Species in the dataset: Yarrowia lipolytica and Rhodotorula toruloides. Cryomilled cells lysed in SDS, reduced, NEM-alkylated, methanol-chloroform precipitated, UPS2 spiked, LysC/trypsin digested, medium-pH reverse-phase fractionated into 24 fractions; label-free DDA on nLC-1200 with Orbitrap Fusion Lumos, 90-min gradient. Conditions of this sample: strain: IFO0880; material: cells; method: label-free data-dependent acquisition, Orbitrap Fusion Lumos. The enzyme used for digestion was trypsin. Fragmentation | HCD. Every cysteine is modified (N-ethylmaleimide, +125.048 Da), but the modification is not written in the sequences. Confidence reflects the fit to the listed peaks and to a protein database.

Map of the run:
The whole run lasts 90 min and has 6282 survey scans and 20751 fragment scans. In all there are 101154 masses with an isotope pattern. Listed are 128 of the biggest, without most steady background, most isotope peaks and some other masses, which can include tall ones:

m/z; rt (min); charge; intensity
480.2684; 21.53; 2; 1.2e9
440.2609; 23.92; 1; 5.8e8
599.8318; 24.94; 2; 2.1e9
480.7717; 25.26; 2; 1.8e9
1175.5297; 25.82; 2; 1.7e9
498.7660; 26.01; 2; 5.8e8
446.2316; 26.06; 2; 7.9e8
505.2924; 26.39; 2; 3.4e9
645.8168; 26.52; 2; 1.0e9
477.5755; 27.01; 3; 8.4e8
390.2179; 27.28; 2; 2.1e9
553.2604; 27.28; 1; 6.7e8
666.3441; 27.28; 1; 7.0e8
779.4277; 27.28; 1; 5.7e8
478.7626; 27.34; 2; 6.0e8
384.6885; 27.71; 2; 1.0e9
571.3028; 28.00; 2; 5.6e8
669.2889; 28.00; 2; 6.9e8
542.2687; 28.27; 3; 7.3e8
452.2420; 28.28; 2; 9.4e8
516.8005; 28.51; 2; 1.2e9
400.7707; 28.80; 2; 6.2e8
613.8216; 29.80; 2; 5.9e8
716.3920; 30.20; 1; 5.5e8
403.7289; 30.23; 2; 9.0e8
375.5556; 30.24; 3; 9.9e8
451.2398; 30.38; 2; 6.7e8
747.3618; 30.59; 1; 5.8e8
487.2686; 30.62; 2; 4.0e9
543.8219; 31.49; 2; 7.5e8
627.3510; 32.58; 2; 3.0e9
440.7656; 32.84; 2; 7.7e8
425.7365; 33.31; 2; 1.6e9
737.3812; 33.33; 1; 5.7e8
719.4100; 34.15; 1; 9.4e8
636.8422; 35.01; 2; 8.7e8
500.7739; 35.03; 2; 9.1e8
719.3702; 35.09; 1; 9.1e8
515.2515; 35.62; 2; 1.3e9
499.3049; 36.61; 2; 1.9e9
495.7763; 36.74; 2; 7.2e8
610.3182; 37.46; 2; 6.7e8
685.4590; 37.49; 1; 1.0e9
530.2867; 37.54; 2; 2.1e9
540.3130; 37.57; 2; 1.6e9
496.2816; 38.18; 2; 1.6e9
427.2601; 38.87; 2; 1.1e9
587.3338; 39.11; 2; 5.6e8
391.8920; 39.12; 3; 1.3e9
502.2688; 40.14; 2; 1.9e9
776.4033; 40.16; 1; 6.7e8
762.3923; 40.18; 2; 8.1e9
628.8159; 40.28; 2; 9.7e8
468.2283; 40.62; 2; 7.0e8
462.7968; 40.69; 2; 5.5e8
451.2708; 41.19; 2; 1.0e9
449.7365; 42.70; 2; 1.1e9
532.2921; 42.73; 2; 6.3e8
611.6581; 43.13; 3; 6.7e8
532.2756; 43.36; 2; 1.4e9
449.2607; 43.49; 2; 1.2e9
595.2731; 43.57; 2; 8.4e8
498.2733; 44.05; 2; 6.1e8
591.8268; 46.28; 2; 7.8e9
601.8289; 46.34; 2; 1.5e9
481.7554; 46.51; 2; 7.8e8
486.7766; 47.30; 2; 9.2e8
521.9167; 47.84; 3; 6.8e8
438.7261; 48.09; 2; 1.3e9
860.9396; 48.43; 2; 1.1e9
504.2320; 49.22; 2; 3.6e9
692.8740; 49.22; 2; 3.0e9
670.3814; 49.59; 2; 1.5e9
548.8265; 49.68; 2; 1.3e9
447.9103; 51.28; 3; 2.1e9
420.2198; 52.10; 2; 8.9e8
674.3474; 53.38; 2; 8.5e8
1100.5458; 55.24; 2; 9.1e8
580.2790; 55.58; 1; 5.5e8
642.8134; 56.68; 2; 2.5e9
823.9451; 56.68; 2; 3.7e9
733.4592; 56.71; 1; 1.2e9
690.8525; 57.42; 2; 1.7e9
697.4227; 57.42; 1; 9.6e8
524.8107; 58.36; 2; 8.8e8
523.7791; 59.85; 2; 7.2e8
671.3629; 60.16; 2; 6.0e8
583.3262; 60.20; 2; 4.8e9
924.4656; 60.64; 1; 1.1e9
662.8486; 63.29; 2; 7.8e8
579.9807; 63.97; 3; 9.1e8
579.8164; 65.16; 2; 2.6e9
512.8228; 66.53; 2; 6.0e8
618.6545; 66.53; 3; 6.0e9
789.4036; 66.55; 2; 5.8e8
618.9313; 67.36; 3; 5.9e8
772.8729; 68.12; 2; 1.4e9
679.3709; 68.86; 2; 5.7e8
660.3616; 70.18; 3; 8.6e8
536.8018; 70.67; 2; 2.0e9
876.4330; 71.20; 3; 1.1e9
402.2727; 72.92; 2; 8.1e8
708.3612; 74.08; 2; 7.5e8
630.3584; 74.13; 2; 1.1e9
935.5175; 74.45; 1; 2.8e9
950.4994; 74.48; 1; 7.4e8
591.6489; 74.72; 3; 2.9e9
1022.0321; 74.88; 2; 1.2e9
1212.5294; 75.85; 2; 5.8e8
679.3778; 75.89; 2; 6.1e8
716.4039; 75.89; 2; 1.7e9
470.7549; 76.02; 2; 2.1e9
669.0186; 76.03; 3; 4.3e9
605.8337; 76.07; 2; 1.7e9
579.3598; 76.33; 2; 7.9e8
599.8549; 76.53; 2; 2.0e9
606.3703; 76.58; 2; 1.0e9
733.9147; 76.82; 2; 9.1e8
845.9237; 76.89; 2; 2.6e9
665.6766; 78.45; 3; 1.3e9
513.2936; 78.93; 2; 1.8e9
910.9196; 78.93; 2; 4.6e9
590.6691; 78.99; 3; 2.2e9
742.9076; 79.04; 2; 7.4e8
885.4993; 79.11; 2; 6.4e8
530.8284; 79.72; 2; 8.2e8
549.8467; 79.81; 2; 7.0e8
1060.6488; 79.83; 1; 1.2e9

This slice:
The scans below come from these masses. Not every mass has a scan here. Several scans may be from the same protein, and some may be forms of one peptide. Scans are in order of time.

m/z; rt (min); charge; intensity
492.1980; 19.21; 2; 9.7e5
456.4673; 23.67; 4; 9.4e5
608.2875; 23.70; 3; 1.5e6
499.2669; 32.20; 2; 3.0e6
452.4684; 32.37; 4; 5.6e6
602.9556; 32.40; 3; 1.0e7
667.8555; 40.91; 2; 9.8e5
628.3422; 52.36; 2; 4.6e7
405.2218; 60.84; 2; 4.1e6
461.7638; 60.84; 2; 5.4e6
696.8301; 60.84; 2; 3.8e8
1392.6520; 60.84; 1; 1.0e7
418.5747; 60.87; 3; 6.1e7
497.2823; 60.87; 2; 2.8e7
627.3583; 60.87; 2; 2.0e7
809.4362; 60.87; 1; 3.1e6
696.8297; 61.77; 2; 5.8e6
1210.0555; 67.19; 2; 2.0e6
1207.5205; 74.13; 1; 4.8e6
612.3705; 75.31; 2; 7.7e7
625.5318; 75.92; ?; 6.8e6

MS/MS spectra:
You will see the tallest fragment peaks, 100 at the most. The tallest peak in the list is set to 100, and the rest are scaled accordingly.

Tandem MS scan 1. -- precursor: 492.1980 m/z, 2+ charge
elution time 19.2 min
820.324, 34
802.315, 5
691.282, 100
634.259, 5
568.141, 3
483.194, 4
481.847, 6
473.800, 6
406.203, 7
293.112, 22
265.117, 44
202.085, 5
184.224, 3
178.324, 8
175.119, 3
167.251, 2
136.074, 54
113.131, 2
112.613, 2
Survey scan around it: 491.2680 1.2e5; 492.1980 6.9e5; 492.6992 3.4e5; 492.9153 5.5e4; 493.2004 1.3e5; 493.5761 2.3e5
Match: YEGCSGSR
Estimated probability: 0.99
Ion assignments:
y6	691.28
Imm-Y	136.07
a2	265.12
y7	820.32
b2	293.11
y4	406.20
y5	634.26
y7-H2O	802.32
precursor-H2O^2	483.19
y1	175.12

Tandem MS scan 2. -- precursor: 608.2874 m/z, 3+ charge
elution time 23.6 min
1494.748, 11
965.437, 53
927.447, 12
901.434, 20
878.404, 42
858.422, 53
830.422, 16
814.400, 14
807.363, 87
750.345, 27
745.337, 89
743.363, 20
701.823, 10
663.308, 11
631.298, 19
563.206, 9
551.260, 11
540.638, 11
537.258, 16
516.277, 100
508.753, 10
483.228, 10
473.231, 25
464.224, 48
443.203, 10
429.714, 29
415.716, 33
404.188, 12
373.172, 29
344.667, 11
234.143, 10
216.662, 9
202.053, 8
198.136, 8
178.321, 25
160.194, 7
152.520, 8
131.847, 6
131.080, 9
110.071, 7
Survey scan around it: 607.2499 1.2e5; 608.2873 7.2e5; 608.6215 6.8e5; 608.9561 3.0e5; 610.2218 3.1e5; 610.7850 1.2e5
Match: GHHADIGGISAGSM(+15.99)PANSK
Estimated probability: 0.99
Ion assignments:
y5	516.28
b8	745.34
y8	807.36
b9	858.42
y10	965.44
b10-H2O^2	464.22
y9	878.40
b8^2	373.17
b9^2	429.71
y7	750.35
b10^2	473.23
y10-CH4SO	901.43
y8-CH4SO	743.36
b6	631.30
b12^2	537.26
a9	830.42
y9-CH4SO	814.40
b10-H2O	927.45
y8^2	404.19
y6	663.31
b11^2	508.75
y2	234.14
Imm-H	110.07

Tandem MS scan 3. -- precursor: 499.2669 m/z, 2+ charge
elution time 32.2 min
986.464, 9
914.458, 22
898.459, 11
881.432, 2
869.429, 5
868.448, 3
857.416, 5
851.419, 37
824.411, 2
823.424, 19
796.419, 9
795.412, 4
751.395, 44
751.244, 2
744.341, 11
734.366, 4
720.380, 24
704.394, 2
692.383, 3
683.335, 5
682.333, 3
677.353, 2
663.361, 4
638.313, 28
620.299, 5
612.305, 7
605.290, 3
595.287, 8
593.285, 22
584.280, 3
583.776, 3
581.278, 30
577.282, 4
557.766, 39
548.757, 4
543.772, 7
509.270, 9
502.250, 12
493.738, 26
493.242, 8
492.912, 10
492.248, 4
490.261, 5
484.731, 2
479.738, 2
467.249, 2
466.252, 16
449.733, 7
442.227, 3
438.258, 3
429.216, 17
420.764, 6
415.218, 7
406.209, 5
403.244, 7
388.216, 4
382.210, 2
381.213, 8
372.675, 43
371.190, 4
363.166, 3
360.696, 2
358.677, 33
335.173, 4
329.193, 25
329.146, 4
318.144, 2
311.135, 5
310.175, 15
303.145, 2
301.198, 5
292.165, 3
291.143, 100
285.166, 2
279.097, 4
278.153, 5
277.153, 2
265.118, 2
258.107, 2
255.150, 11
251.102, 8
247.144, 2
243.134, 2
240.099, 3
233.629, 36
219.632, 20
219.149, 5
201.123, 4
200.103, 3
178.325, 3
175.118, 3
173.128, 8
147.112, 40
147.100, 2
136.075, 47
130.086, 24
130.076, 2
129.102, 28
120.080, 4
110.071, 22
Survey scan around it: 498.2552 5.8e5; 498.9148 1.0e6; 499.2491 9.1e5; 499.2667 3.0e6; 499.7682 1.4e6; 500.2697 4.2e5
Match: VFRPYGMK
Estimated probability: 0.98
Ion assignments:
Imm-Y	136.08
y6	751.40
y1	147.11
b7	851.42
y1-H2O	129.10
y1-NH3	130.09
b6	720.38
a7	823.42
y7	898.46
y5	595.29
b3	403.24
y7^2	449.73
a2	219.15
y2	278.15
precursor-H2O^2	490.26
b5	663.36
y6-NH3	734.37
Imm-F	120.08
y3	335.17
a6	692.38
b6^2	360.70
b2	247.14
y3-NH3	318.14
y7-NH3	881.43

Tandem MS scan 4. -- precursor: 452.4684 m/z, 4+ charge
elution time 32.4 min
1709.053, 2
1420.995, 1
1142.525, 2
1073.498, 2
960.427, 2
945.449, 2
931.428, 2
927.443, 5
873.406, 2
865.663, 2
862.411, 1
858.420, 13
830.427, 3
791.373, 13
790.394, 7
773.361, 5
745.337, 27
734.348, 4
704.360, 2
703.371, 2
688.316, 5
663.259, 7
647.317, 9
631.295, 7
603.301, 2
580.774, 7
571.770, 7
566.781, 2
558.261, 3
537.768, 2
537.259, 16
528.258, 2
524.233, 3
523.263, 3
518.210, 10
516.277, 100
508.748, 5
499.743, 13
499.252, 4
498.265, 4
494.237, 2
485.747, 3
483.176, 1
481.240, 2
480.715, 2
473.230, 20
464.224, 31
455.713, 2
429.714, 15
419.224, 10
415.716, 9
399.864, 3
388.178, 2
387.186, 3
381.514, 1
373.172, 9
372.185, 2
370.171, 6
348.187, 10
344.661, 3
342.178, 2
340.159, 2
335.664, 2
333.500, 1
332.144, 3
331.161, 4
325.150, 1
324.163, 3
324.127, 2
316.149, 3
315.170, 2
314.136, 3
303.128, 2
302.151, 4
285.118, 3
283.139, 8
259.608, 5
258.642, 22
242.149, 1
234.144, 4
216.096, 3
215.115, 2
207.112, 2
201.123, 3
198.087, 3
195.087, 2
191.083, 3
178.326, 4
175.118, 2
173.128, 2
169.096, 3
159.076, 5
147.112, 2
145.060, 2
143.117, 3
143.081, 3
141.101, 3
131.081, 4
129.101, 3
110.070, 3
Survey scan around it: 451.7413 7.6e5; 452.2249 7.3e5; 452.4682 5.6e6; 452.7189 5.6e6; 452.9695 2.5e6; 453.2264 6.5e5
Compared with scan 2, this peptide measures about 16.00 Da lighter. The peaks in common include scan 2's b8^2, b9, b9^2, b10^2, b11^2, b12^2, y2 and y5. Shifted by that mass: scan 2's y6 to 647.32, y7 to 734.35, y8 to 791.37, y9 to 862.41.
Match: GHHADIGGISAGSMPANSK
Estimated probability: 0.99
Ion assignments:
y5	516.28
b10-H2O^2	464.22
b8	745.34
y5^2	258.64
b10^2	473.23
b12^2	537.26
b9^2	429.71
y8	791.37
b11-H2O^2	499.74
b9	858.42
y4	419.22
y3	348.19
b5	518.21
b8^2	373.17
y6	647.32
int. PAN	283.14
b13-H2O^2	571.77
b13^2	580.77
b6	631.30
int. PANS	370.17
b11^2	508.75
b7	688.32
y8-H2O	773.36
b5^2	259.61
b10-H2O	927.44
int. SA	159.08
y7	734.35
int. SA-CO	131.08
y5-H2O	498.27
y5-NH3	499.25
y3-NH3	331.16
y2	234.14
b6^2	316.15
int. PA	169.10
Imm-H	110.07
int. SAG	216.10
y6^2	324.16
b7^2	344.66
b3	332.14
int. SAG-H2O	198.09
int. IS	201.12
b3-H2O	314.14
int. PA-CO	141.10
y1-H2O	129.10
y8-H2O^2	387.19
a9	830.43
b12-H2O^2	528.26
int. GS	145.06
b2	195.09
b13-H2O	1142.53
int. IS-CO	173.13
y1	147.11
int. HAD	324.13
y10-H2O	931.43
int. SAGS	303.13
b10	945.45
a6	603.30
y9	862.41

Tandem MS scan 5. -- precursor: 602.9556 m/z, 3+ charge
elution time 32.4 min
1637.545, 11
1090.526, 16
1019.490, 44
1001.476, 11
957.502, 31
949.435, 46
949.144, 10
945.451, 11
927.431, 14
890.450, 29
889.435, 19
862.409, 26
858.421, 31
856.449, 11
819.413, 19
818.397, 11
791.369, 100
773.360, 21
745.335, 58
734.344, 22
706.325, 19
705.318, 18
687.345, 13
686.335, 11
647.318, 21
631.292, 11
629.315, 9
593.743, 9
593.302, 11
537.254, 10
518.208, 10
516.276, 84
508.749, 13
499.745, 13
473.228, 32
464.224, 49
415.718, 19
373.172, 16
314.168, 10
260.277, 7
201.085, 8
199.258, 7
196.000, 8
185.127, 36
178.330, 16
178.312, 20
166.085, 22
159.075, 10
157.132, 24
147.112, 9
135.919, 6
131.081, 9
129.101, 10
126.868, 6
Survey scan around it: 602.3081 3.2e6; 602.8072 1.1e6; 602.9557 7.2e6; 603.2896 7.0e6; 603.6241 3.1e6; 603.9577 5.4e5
The same neutral mass as scan 4, in a different charge state and at about the same time. The peaks in common include scan 4's b11^2, b12^2, y1, y5, y6, y7, y8 and y9.
Match: GHHADIGGISAGSMPANSK
Estimated probability: 0.99
Ion assignments:
y8	791.37
y5	516.28
b8	745.34
b10-H2O^2	464.22
y10	949.44
b10^2	473.23
b9	858.42
y9	862.41
y3-NH3^2	166.09
y7	734.34
y8-H2O	773.36
y6	647.32
b8^2	373.17
b10-H2O	927.43
b11-H2O^2	499.75
b11^2	508.75
b10	945.45
b6	631.29
int. SA	159.08
y1-H2O	129.10
b12^2	537.25
b5	518.21
int. SA-CO	131.08
y1	147.11
y6-H2O	629.32

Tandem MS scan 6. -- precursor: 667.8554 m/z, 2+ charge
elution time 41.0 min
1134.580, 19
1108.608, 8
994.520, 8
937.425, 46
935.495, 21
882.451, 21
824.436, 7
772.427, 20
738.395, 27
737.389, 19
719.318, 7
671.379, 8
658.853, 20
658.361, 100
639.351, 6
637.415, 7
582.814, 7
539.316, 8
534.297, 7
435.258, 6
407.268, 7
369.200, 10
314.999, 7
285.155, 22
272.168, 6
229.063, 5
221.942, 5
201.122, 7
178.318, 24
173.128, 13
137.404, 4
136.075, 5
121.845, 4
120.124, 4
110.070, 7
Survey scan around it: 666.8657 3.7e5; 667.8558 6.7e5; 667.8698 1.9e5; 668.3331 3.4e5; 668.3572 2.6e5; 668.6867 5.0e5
Match: TVAQYTASQIPR
Estimated probability: 0.90
Ion assignments:
y8	935.50
y7	772.43
precursor-H2O^2	658.85
y10	1134.58
a2	173.13
y6	671.38
b2	201.12
y2	272.17
Imm-Y	136.08

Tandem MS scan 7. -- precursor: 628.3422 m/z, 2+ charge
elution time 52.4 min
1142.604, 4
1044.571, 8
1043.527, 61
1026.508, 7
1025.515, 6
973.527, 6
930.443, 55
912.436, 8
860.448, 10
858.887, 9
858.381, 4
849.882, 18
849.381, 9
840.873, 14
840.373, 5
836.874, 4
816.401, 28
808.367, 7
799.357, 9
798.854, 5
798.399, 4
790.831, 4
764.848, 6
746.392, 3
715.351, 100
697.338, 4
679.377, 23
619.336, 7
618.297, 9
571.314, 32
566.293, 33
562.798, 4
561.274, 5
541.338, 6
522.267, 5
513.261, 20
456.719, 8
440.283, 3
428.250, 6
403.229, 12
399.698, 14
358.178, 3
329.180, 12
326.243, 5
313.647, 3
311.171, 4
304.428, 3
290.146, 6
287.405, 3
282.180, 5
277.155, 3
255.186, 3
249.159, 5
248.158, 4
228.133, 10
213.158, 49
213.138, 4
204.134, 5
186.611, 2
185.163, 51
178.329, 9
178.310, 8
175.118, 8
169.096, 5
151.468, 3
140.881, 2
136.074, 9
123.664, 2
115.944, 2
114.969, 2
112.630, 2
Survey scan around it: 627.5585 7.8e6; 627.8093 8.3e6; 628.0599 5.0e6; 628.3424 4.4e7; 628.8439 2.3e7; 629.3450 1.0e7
Match: IVINTPGGGGWGK
Estimated probability: 0.99
Ion assignments:
y8	715.35
y11	1043.53
y10	930.44
a2	185.16
b2	213.16
y9	816.40
y11-H2O^2	513.26
y9-H2O^2	399.70
int. INT	329.18
int. IN	228.13
y7	618.30
y9-NH3	799.36
y10-H2O	912.44
y10-H2O^2	456.72
precursor-H2O^2	619.34
y11-NH3	1026.51
b5	541.34
int. VINT	428.25
y11-H2O	1025.52
y2	204.13
y11^2	522.27
b3	326.24
y6	561.27
y9-H2O	798.40
y12-H2O^2	562.80
int. INT-H2O	311.17
y12	1142.60
b4	440.28
y8^2	358.18

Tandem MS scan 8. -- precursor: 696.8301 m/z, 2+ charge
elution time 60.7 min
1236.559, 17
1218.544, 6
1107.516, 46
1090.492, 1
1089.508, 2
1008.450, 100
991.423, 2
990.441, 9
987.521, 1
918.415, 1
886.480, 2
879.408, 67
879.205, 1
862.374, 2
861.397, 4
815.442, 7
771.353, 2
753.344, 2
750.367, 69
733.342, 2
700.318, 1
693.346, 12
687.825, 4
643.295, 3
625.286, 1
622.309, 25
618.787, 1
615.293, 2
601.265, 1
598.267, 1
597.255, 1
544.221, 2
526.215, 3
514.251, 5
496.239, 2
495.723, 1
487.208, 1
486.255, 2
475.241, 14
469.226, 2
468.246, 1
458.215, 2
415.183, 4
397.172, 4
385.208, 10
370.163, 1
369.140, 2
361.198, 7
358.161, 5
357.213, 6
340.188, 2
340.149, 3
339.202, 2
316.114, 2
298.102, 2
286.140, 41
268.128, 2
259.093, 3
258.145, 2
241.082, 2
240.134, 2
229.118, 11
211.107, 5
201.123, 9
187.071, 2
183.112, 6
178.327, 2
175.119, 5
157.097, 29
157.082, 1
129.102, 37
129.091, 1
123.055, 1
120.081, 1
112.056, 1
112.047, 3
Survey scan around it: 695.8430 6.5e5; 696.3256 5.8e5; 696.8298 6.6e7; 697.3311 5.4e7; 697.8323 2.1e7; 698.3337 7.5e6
Match: GVEVEEGAFNWR
Estimated probability: 0.99
Ion assignments:
y8	1008.45
y6	750.37
y7	879.41
y9	1107.52
b3	286.14
a2	129.10
b2	157.10
y4	622.31
y10	1236.56
y3	475.24
y5	693.35
int. VE	229.12
b4	385.21
int. VE-CO	201.12
y8-H2O	990.44
y2	361.20
b11	1218.54
a4	357.21
b5	514.25
y1	175.12
int. EVE	358.16
int. VE-H2O	211.11
y7-H2O	861.40
int. VEEG	415.18
precursor-H2O^2	687.83
int. EE	259.09
int. EVE-H2O	340.15
b6	643.30
a5	486.26
int. EE-H2O	241.08
int. EEG	316.11
b8	771.35
y6-NH3	733.34
y8-NH3	991.42
int. EG	187.07
a3	258.15
y3-NH3	458.22
y9-H2O	1089.51
b3-H2O	268.13
b8-H2O	753.34
b5-H2O	496.24
int. EEG-H2O	298.10
Imm-F	120.08
b6-H2O	625.29
y9-NH3	1090.49
y10^2	618.79
y8-H2O^2	495.72
b7	700.32
b9	918.42

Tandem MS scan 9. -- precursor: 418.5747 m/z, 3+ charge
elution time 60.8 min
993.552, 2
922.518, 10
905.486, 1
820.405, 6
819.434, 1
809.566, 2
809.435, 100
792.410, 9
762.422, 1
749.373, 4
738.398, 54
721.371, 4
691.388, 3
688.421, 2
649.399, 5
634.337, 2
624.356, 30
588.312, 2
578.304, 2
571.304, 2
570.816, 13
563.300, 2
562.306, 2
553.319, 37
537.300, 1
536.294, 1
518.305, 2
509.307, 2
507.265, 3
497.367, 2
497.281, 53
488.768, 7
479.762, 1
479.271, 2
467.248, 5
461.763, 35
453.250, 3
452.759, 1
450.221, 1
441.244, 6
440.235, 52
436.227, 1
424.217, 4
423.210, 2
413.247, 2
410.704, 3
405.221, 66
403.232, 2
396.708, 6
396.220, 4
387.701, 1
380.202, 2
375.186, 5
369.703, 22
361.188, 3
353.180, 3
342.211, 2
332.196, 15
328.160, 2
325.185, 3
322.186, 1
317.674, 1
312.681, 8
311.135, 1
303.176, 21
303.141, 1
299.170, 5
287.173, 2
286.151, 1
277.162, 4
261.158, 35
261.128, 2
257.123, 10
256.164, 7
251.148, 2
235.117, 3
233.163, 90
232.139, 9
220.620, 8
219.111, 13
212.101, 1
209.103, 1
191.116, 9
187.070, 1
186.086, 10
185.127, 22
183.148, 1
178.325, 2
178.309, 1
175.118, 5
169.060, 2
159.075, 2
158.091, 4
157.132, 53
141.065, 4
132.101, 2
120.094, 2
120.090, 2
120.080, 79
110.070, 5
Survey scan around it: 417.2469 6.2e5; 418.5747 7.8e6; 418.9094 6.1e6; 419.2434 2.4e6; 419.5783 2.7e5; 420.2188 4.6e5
Match: LFAIANALHAGR
Estimated probability: 0.99
Ion assignments:
y8	809.44
a2	233.16
Imm-F	120.08
y8^2	405.22
y7	738.40
y10^2	497.28
int. AI-CO	157.13
y4	440.24
y5	553.32
y9^2	461.76
b2	261.16
y6	624.36
int. AI	185.13
y7^2	369.70
y3	303.18
b3	332.20
y11^2	570.82
int. FA	219.11
int. AN	186.09
int. ANA	257.12
y9	922.52
int. FA-CO	191.12
y8-NH3	792.41
y2	232.14
y6^2	312.68
y4^2	220.62
y10-NH3^2	488.77
int. AIA	256.16
y8-NH3^2	396.71
y1	175.12
int. IAN	299.17
Imm-H	110.07
y7-NH3	721.37
y5^2	277.16
y1-NH3	158.09
y9-NH3^2	453.25
y7-NH3^2	361.19
int. FAIA	403.23
y10	993.55
y4-NH3	423.21
int. LH	251.15
y11-NH3^2	562.31
int. HA	209.10
y9-NH3	905.49
int. NALH	436.23
y3-NH3	286.15
int. ALH	322.19
y5-NH3	536.29

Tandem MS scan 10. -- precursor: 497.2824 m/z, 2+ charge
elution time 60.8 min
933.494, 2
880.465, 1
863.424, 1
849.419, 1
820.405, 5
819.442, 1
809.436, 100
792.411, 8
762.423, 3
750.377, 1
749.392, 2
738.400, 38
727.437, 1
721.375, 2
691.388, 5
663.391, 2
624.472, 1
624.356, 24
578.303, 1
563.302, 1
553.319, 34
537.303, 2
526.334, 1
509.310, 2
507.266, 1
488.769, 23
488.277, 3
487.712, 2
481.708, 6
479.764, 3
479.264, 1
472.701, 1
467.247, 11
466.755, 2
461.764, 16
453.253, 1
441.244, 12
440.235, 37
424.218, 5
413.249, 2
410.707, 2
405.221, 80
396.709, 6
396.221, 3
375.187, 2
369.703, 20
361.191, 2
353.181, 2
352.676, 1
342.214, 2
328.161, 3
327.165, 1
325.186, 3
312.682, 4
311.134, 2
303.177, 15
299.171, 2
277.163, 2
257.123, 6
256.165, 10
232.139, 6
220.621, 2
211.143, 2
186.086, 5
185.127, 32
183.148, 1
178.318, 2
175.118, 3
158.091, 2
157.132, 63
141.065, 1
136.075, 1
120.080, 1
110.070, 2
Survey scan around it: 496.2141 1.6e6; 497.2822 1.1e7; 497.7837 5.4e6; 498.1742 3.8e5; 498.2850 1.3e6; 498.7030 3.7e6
Against scan 9, this peptide measures about 260.15 Da lighter. The two peak together, so the shorter may have broken off the longer in the ion source. Recurring here: that scan's y5^2, y6, y6^2, y7, y7^2, y8, y8^2 and y9^2.
Match: AIANALHAGR
Estimated probability: 0.99
Ion assignments:
y8	809.44
y8^2	405.22
a2	157.13
y7	738.40
y4	440.24
y5	553.32
b2	185.13
y6	624.36
precursor-NH3^2	488.77
y7^2	369.70
y9^2	461.76
y3	303.18
b5	441.24
b3	256.17
y8-NH3	792.41
y8-NH3^2	396.71
int. ANA	257.12
y2	232.14
b7	691.39
int. AN	186.09
b5-NH3	424.22
y6^2	312.68
precursor-H2O^2	488.28
b8	762.42
y1	175.12
Imm-H	110.07
b6-NH3	537.30
y5^2	277.16
y7-NH3	721.38
a5	413.25
b4-NH3	353.18
y7-NH3^2	361.19
y1-NH3	158.09
a7	663.39
int. IAN	299.17
b9	819.44
y9-NH3^2	453.25

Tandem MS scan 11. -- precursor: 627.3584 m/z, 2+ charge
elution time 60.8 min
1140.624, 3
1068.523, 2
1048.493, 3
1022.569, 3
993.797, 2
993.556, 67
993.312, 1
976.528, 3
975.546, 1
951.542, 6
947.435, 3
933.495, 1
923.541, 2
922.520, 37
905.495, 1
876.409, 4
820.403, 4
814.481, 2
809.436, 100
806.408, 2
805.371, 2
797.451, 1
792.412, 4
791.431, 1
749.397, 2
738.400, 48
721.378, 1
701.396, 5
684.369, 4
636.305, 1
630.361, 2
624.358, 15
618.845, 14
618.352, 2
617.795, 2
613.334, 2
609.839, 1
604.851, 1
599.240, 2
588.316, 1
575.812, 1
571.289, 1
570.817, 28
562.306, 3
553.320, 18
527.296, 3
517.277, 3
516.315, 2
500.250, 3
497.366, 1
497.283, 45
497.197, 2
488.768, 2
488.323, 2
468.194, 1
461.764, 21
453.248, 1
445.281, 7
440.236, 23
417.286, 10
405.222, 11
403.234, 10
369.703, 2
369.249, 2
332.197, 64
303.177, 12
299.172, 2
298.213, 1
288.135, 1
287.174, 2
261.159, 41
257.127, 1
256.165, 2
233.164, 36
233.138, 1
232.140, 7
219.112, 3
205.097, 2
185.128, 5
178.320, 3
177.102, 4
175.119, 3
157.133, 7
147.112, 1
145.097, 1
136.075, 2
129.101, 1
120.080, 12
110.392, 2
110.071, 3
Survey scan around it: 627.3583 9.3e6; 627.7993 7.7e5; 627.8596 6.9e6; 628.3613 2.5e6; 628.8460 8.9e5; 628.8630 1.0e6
The same neutral mass as scan 9, in a different charge state and at about the same time. The peaks in common include scan 9's y7^2, y8, y8^2, y9, y9^2, y10, y10^2 and y11^2.
Match: LFAIANALHAGR
Estimated probability: 0.99
Ion assignments:
y8	809.44
y10	993.56
b3	332.20
y7	738.40
y10^2	497.28
b2	261.16
y9	922.52
a2	233.16
y11^2	570.82
y4	440.24
y9^2	461.76
y5	553.32
y6	624.36
precursor-NH3^2	618.85
Imm-F	120.08
y3	303.18
y8^2	405.22
a4	417.29
int. FAIA	403.23
y2	232.14
b4	445.28
int. AI-CO	157.13
b9	951.54
b7	701.40
int. AI	185.13
b7-NH3	684.37
y8-NH3	792.41
y11	1140.62
b10	1022.57
y1	175.12
int. FA	219.11
y11-NH3^2	562.31
Imm-H	110.07
y10-NH3	976.53
precursor-H2O^2	618.35
b5	516.32
b8	814.48
b6	630.36
int. AIA	256.17
b6-NH3	613.33
y7^2	369.70
a9	923.54
y10-NH3^2	488.77
a5	488.32
int. IAN	299.17
y7-NH3	721.38
y9-NH3	905.50
y9-NH3^2	453.25
b8-NH3	797.45
int. ANA	257.13

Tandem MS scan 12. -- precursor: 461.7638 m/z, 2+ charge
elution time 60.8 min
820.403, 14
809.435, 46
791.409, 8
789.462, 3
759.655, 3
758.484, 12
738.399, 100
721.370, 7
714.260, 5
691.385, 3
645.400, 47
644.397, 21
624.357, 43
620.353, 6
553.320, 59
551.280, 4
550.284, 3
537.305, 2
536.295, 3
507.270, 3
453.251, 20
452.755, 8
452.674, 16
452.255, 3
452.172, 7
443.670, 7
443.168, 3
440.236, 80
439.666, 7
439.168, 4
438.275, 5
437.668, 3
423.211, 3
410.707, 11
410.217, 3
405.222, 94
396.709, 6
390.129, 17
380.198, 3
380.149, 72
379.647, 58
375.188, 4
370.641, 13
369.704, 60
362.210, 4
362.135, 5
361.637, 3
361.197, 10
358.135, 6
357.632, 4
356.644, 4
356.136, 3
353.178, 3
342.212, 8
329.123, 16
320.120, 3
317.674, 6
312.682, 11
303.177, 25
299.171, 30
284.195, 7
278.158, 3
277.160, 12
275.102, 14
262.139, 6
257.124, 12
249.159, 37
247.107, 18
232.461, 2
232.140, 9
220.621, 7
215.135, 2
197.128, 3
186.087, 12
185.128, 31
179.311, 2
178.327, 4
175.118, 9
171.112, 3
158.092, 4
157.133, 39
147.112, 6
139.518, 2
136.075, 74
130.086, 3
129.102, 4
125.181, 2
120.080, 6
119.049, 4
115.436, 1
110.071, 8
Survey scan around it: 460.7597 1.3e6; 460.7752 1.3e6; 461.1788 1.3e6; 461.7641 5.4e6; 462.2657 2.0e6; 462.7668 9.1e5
Relative to scan 10, the neutral mass is about 71.04 Da lighter. Recurring here: scan 10's y4, y5, y6, y6^2, y7, y7^2, y8 and y8^2. Moved by the same mass: that scan's b3 to 185.13 (b2 here), b7 to 620.35 (b6 here), b8 to 691.39 (b7 here).
Match: IANALHAGR
Estimated probability: 0.99
Ion assignments:
y7	738.40
y8^2	405.22
y4	440.24
y7^2	369.70
y5	553.32
y8	809.44
y6	624.36
a2	157.13
b2	185.13
b3	299.17
y3	303.18
precursor-NH3^2	453.25
int. AN	186.09
int. ANA	257.12
y6^2	312.68
y2	232.14
y1	175.12
precursor-H2O^2	452.76
Imm-H	110.07
y7-NH3	721.37
y4^2	220.62
y8-NH3^2	396.71
b6	620.35
y1-NH3	158.09
y4-NH3	423.21
y5-NH3	536.30
b4-NH3	353.18
b7	691.39

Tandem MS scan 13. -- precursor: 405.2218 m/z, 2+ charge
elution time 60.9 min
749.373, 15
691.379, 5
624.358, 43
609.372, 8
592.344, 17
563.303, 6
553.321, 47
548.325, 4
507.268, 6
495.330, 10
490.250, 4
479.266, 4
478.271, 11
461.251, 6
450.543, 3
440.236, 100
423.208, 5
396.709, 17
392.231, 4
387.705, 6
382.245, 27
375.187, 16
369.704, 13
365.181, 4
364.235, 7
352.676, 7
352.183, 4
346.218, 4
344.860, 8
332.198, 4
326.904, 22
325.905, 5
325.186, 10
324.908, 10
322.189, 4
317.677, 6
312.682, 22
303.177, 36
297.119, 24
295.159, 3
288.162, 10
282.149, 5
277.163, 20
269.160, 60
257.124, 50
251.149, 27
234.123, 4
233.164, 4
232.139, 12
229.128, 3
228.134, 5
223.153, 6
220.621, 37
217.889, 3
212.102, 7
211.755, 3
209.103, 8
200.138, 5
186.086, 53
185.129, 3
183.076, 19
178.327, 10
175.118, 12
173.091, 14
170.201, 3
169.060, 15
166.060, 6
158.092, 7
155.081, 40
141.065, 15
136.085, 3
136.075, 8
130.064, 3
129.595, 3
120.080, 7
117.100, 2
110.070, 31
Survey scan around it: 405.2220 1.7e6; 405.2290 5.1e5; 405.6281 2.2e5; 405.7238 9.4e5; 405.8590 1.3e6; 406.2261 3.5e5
Against scan 12, the neutral mass is about 113.08 Da lighter. The two peak together, so the shorter may have broken off the longer in the ion source. The peaks in common include scan 12's y2, y3, y4, y4^2, y5, y6, y6^2 and y7^2. Shifted by that mass: that scan's b3 to 186.09 (b2 here), b6 to 507.27 (b5 here).
Match: ANALHAGR
Estimated probability: 0.99
Ion assignments:
y4	440.24
b2	186.09
b3	257.12
y5	553.32
y6	624.36
y4^2	220.62
y3	303.18
Imm-H	110.07
int. LH	251.15
y6^2	312.68
y5^2	277.16
precursor-NH3^2	396.71
b2-NH3	169.06
y7^2	369.70
y2	232.14
y1	175.12
int. HA	209.10
a2	158.09
b5	507.27
int. LH-CO	223.15
y4-NH3	423.21
int. ALH	322.19
a3	229.13
int. AL	185.13

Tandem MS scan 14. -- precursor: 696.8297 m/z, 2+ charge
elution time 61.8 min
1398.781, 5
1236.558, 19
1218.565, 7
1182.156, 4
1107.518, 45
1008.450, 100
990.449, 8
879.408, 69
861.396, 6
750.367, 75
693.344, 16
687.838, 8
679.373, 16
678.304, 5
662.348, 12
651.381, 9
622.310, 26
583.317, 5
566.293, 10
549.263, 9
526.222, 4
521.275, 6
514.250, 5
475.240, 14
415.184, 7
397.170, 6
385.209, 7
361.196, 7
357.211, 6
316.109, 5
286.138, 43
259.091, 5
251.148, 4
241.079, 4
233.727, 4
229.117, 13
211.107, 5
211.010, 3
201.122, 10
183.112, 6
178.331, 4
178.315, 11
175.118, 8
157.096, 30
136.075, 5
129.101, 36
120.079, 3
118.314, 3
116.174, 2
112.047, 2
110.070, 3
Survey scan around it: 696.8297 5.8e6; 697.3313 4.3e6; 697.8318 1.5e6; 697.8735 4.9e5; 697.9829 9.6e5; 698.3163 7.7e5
The same precursor as scan 8. Shared peaks include scan 8's y3, y4, y5, y6, y7, y8, y9 and y10.
Match: GVEVEEGAFNWR
Estimated probability: 0.99
Ion assignments:
y8	1008.45
y6	750.37
y7	879.41
y9	1107.52
b3	286.14
a2	129.10
b2	157.10
y4	622.31
y10	1236.56
y5	693.34
y3	475.24
int. VE	229.12
int. VE-CO	201.12
y1	175.12
y8-H2O	990.45
int. VEEG	415.18
y2	361.20
b4	385.21
y7-H2O	861.40
a4	357.21
int. EE	259.09
b5	514.25
int. VE-H2O	211.11
int. EE-H2O	241.08
Imm-F	120.08

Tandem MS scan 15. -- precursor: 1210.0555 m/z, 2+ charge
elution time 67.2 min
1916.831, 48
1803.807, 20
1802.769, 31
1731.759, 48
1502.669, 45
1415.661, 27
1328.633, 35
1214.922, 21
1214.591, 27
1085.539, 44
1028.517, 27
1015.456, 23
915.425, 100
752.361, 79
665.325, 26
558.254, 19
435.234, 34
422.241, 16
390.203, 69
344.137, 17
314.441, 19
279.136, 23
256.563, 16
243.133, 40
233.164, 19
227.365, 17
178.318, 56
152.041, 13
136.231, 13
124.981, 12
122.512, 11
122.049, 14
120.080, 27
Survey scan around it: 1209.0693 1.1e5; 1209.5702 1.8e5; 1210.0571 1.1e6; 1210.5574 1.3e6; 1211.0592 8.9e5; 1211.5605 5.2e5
Match: ELFINANDSSNEGIYSTERPY
Estimated probability: 0.99
Ion assignments:
y7	915.43
y6	752.36
b3	390.20
y17	1916.83
y15	1731.76
y13	1502.67
y9	1085.54
b2	243.13
y11	1328.63
y3	435.23
y16	1802.77
y8	1028.52
y10	1214.59
y12	1415.66
Imm-F	120.08
y5	665.33
y2	279.14
y18^2	1015.46

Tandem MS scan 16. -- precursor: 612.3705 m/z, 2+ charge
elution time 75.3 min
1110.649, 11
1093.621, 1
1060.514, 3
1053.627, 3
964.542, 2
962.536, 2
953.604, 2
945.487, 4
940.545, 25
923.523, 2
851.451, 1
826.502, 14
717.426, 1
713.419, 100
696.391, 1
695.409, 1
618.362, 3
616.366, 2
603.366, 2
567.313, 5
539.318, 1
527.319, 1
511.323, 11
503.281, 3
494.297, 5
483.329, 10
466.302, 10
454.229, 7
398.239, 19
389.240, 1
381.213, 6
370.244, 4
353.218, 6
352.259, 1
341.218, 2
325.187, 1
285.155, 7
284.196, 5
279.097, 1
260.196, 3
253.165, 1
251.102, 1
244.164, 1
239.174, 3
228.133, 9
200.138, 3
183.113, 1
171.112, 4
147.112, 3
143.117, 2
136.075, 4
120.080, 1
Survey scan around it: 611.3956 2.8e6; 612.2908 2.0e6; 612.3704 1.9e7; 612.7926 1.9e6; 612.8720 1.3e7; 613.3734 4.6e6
Match: LGLNIPLNEIK
Estimated probability: 0.99
Ion assignments:
y6	713.42
y8	940.55
b4	398.24
y7	826.50
b5	511.32
y10	1110.65
a5	483.33
int. LN	228.13
int. PLNE	454.23
int. GLN	285.16
b4-NH3	381.21
b5-NH3	494.30
int. PLNEI	567.31
b3	284.20
a4	370.24
b2	171.11
int. LN-CO	200.14
y9	1053.63
y4	503.28
y2	260.20
y1	147.11
y5	616.37
precursor-H2O^2	603.37
y8-NH3	923.52
a2	143.12
b9	964.54
int. LNI	341.22
int. NIP	325.19
y6-NH3	696.39
y9^2	527.32
y3	389.24
y10-NH3	1093.62
y6-H2O	695.41
Probable co-eluting peptide: YDCVINFPK (2+), giving y2 244.16, b2 279.10, y5 618.36, y6 717.43, y7 945.49, y8 1060.51

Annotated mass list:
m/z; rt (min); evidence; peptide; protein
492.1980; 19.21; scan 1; YEGCSGSR; Cytoplasmic protein (A0A2T0A5G9)
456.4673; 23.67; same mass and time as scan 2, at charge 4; GHHADIGGISAGSM(+15.99)PANSK; Cytoplasmic protein (A0A2T0A5G9)
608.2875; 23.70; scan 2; GHHADIGGISAGSM(+15.99)PANSK; Cytoplasmic protein (A0A2T0A5G9)
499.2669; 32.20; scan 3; VFRPYGMK; Cytoplasmic protein (A0A2T0A5G9)
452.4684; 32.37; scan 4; GHHADIGGISAGSMPANSK; Cytoplasmic protein (A0A2T0A5G9)
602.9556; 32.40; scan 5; GHHADIGGISAGSMPANSK; Cytoplasmic protein (A0A2T0A5G9)
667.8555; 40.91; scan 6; TVAQYTASQIPR; Ammonium-dependent carbamoyl phosphate synthetase (A0A2T0A411)
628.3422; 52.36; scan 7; IVINTPGGGGWGK; Cytoplasmic protein (A0A2T0A5G9)
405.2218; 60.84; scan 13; ANALHAGR; Ammonium-dependent carbamoyl phosphate synthetase (A0A2T0A411)
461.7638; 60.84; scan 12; IANALHAGR; Ammonium-dependent carbamoyl phosphate synthetase (A0A2T0A411)
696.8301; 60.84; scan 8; GVEVEEGAFNWR; Ammonium-dependent carbamoyl phosphate synthetase (A0A2T0A411)
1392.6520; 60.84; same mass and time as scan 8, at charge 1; GVEVEEGAFNWR; Ammonium-dependent carbamoyl phosphate synthetase (A0A2T0A411)
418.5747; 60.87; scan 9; LFAIANALHAGR; Ammonium-dependent carbamoyl phosphate synthetase (A0A2T0A411)
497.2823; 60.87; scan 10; AIANALHAGR; Ammonium-dependent carbamoyl phosphate synthetase (A0A2T0A411)
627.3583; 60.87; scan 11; LFAIANALHAGR; Ammonium-dependent carbamoyl phosphate synthetase (A0A2T0A411)
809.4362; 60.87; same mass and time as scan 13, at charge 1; ANALHAGR; Ammonium-dependent carbamoyl phosphate synthetase (A0A2T0A411)
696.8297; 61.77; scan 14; GVEVEEGAFNWR; Ammonium-dependent carbamoyl phosphate synthetase (A0A2T0A411)
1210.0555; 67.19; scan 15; ELFINANDSSNEGIYSTERPY; Ammonium-dependent carbamoyl phosphate synthetase (A0A2T0A411)
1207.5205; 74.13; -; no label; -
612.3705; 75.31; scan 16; LGLNIPLNEIK; Ammonium-dependent carbamoyl phosphate synthetase (A0A2T0A411)
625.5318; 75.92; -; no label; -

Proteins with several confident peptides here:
- Scans 1, 2, 3, 4, 5 and 7: 4 peptides of Cytoplasmic protein (AAT19DRAFT_16011, A0A2T0A5G9). These scans cover residues 147-165, 201-208, 490-497 and 552-564 of its 598 residues.
- Scans 6, 8, 9, 10, 11, 12, 13, 14, 15 and 16: 8 peptides of Ammonium-dependent carbamoyl phosphate synthetase (AAT19DRAFT_16681, A0A2T0A411). These scans cover residues 150-161, 342-362, 752-762, 856-867 and 895-906 of its 2253 residues.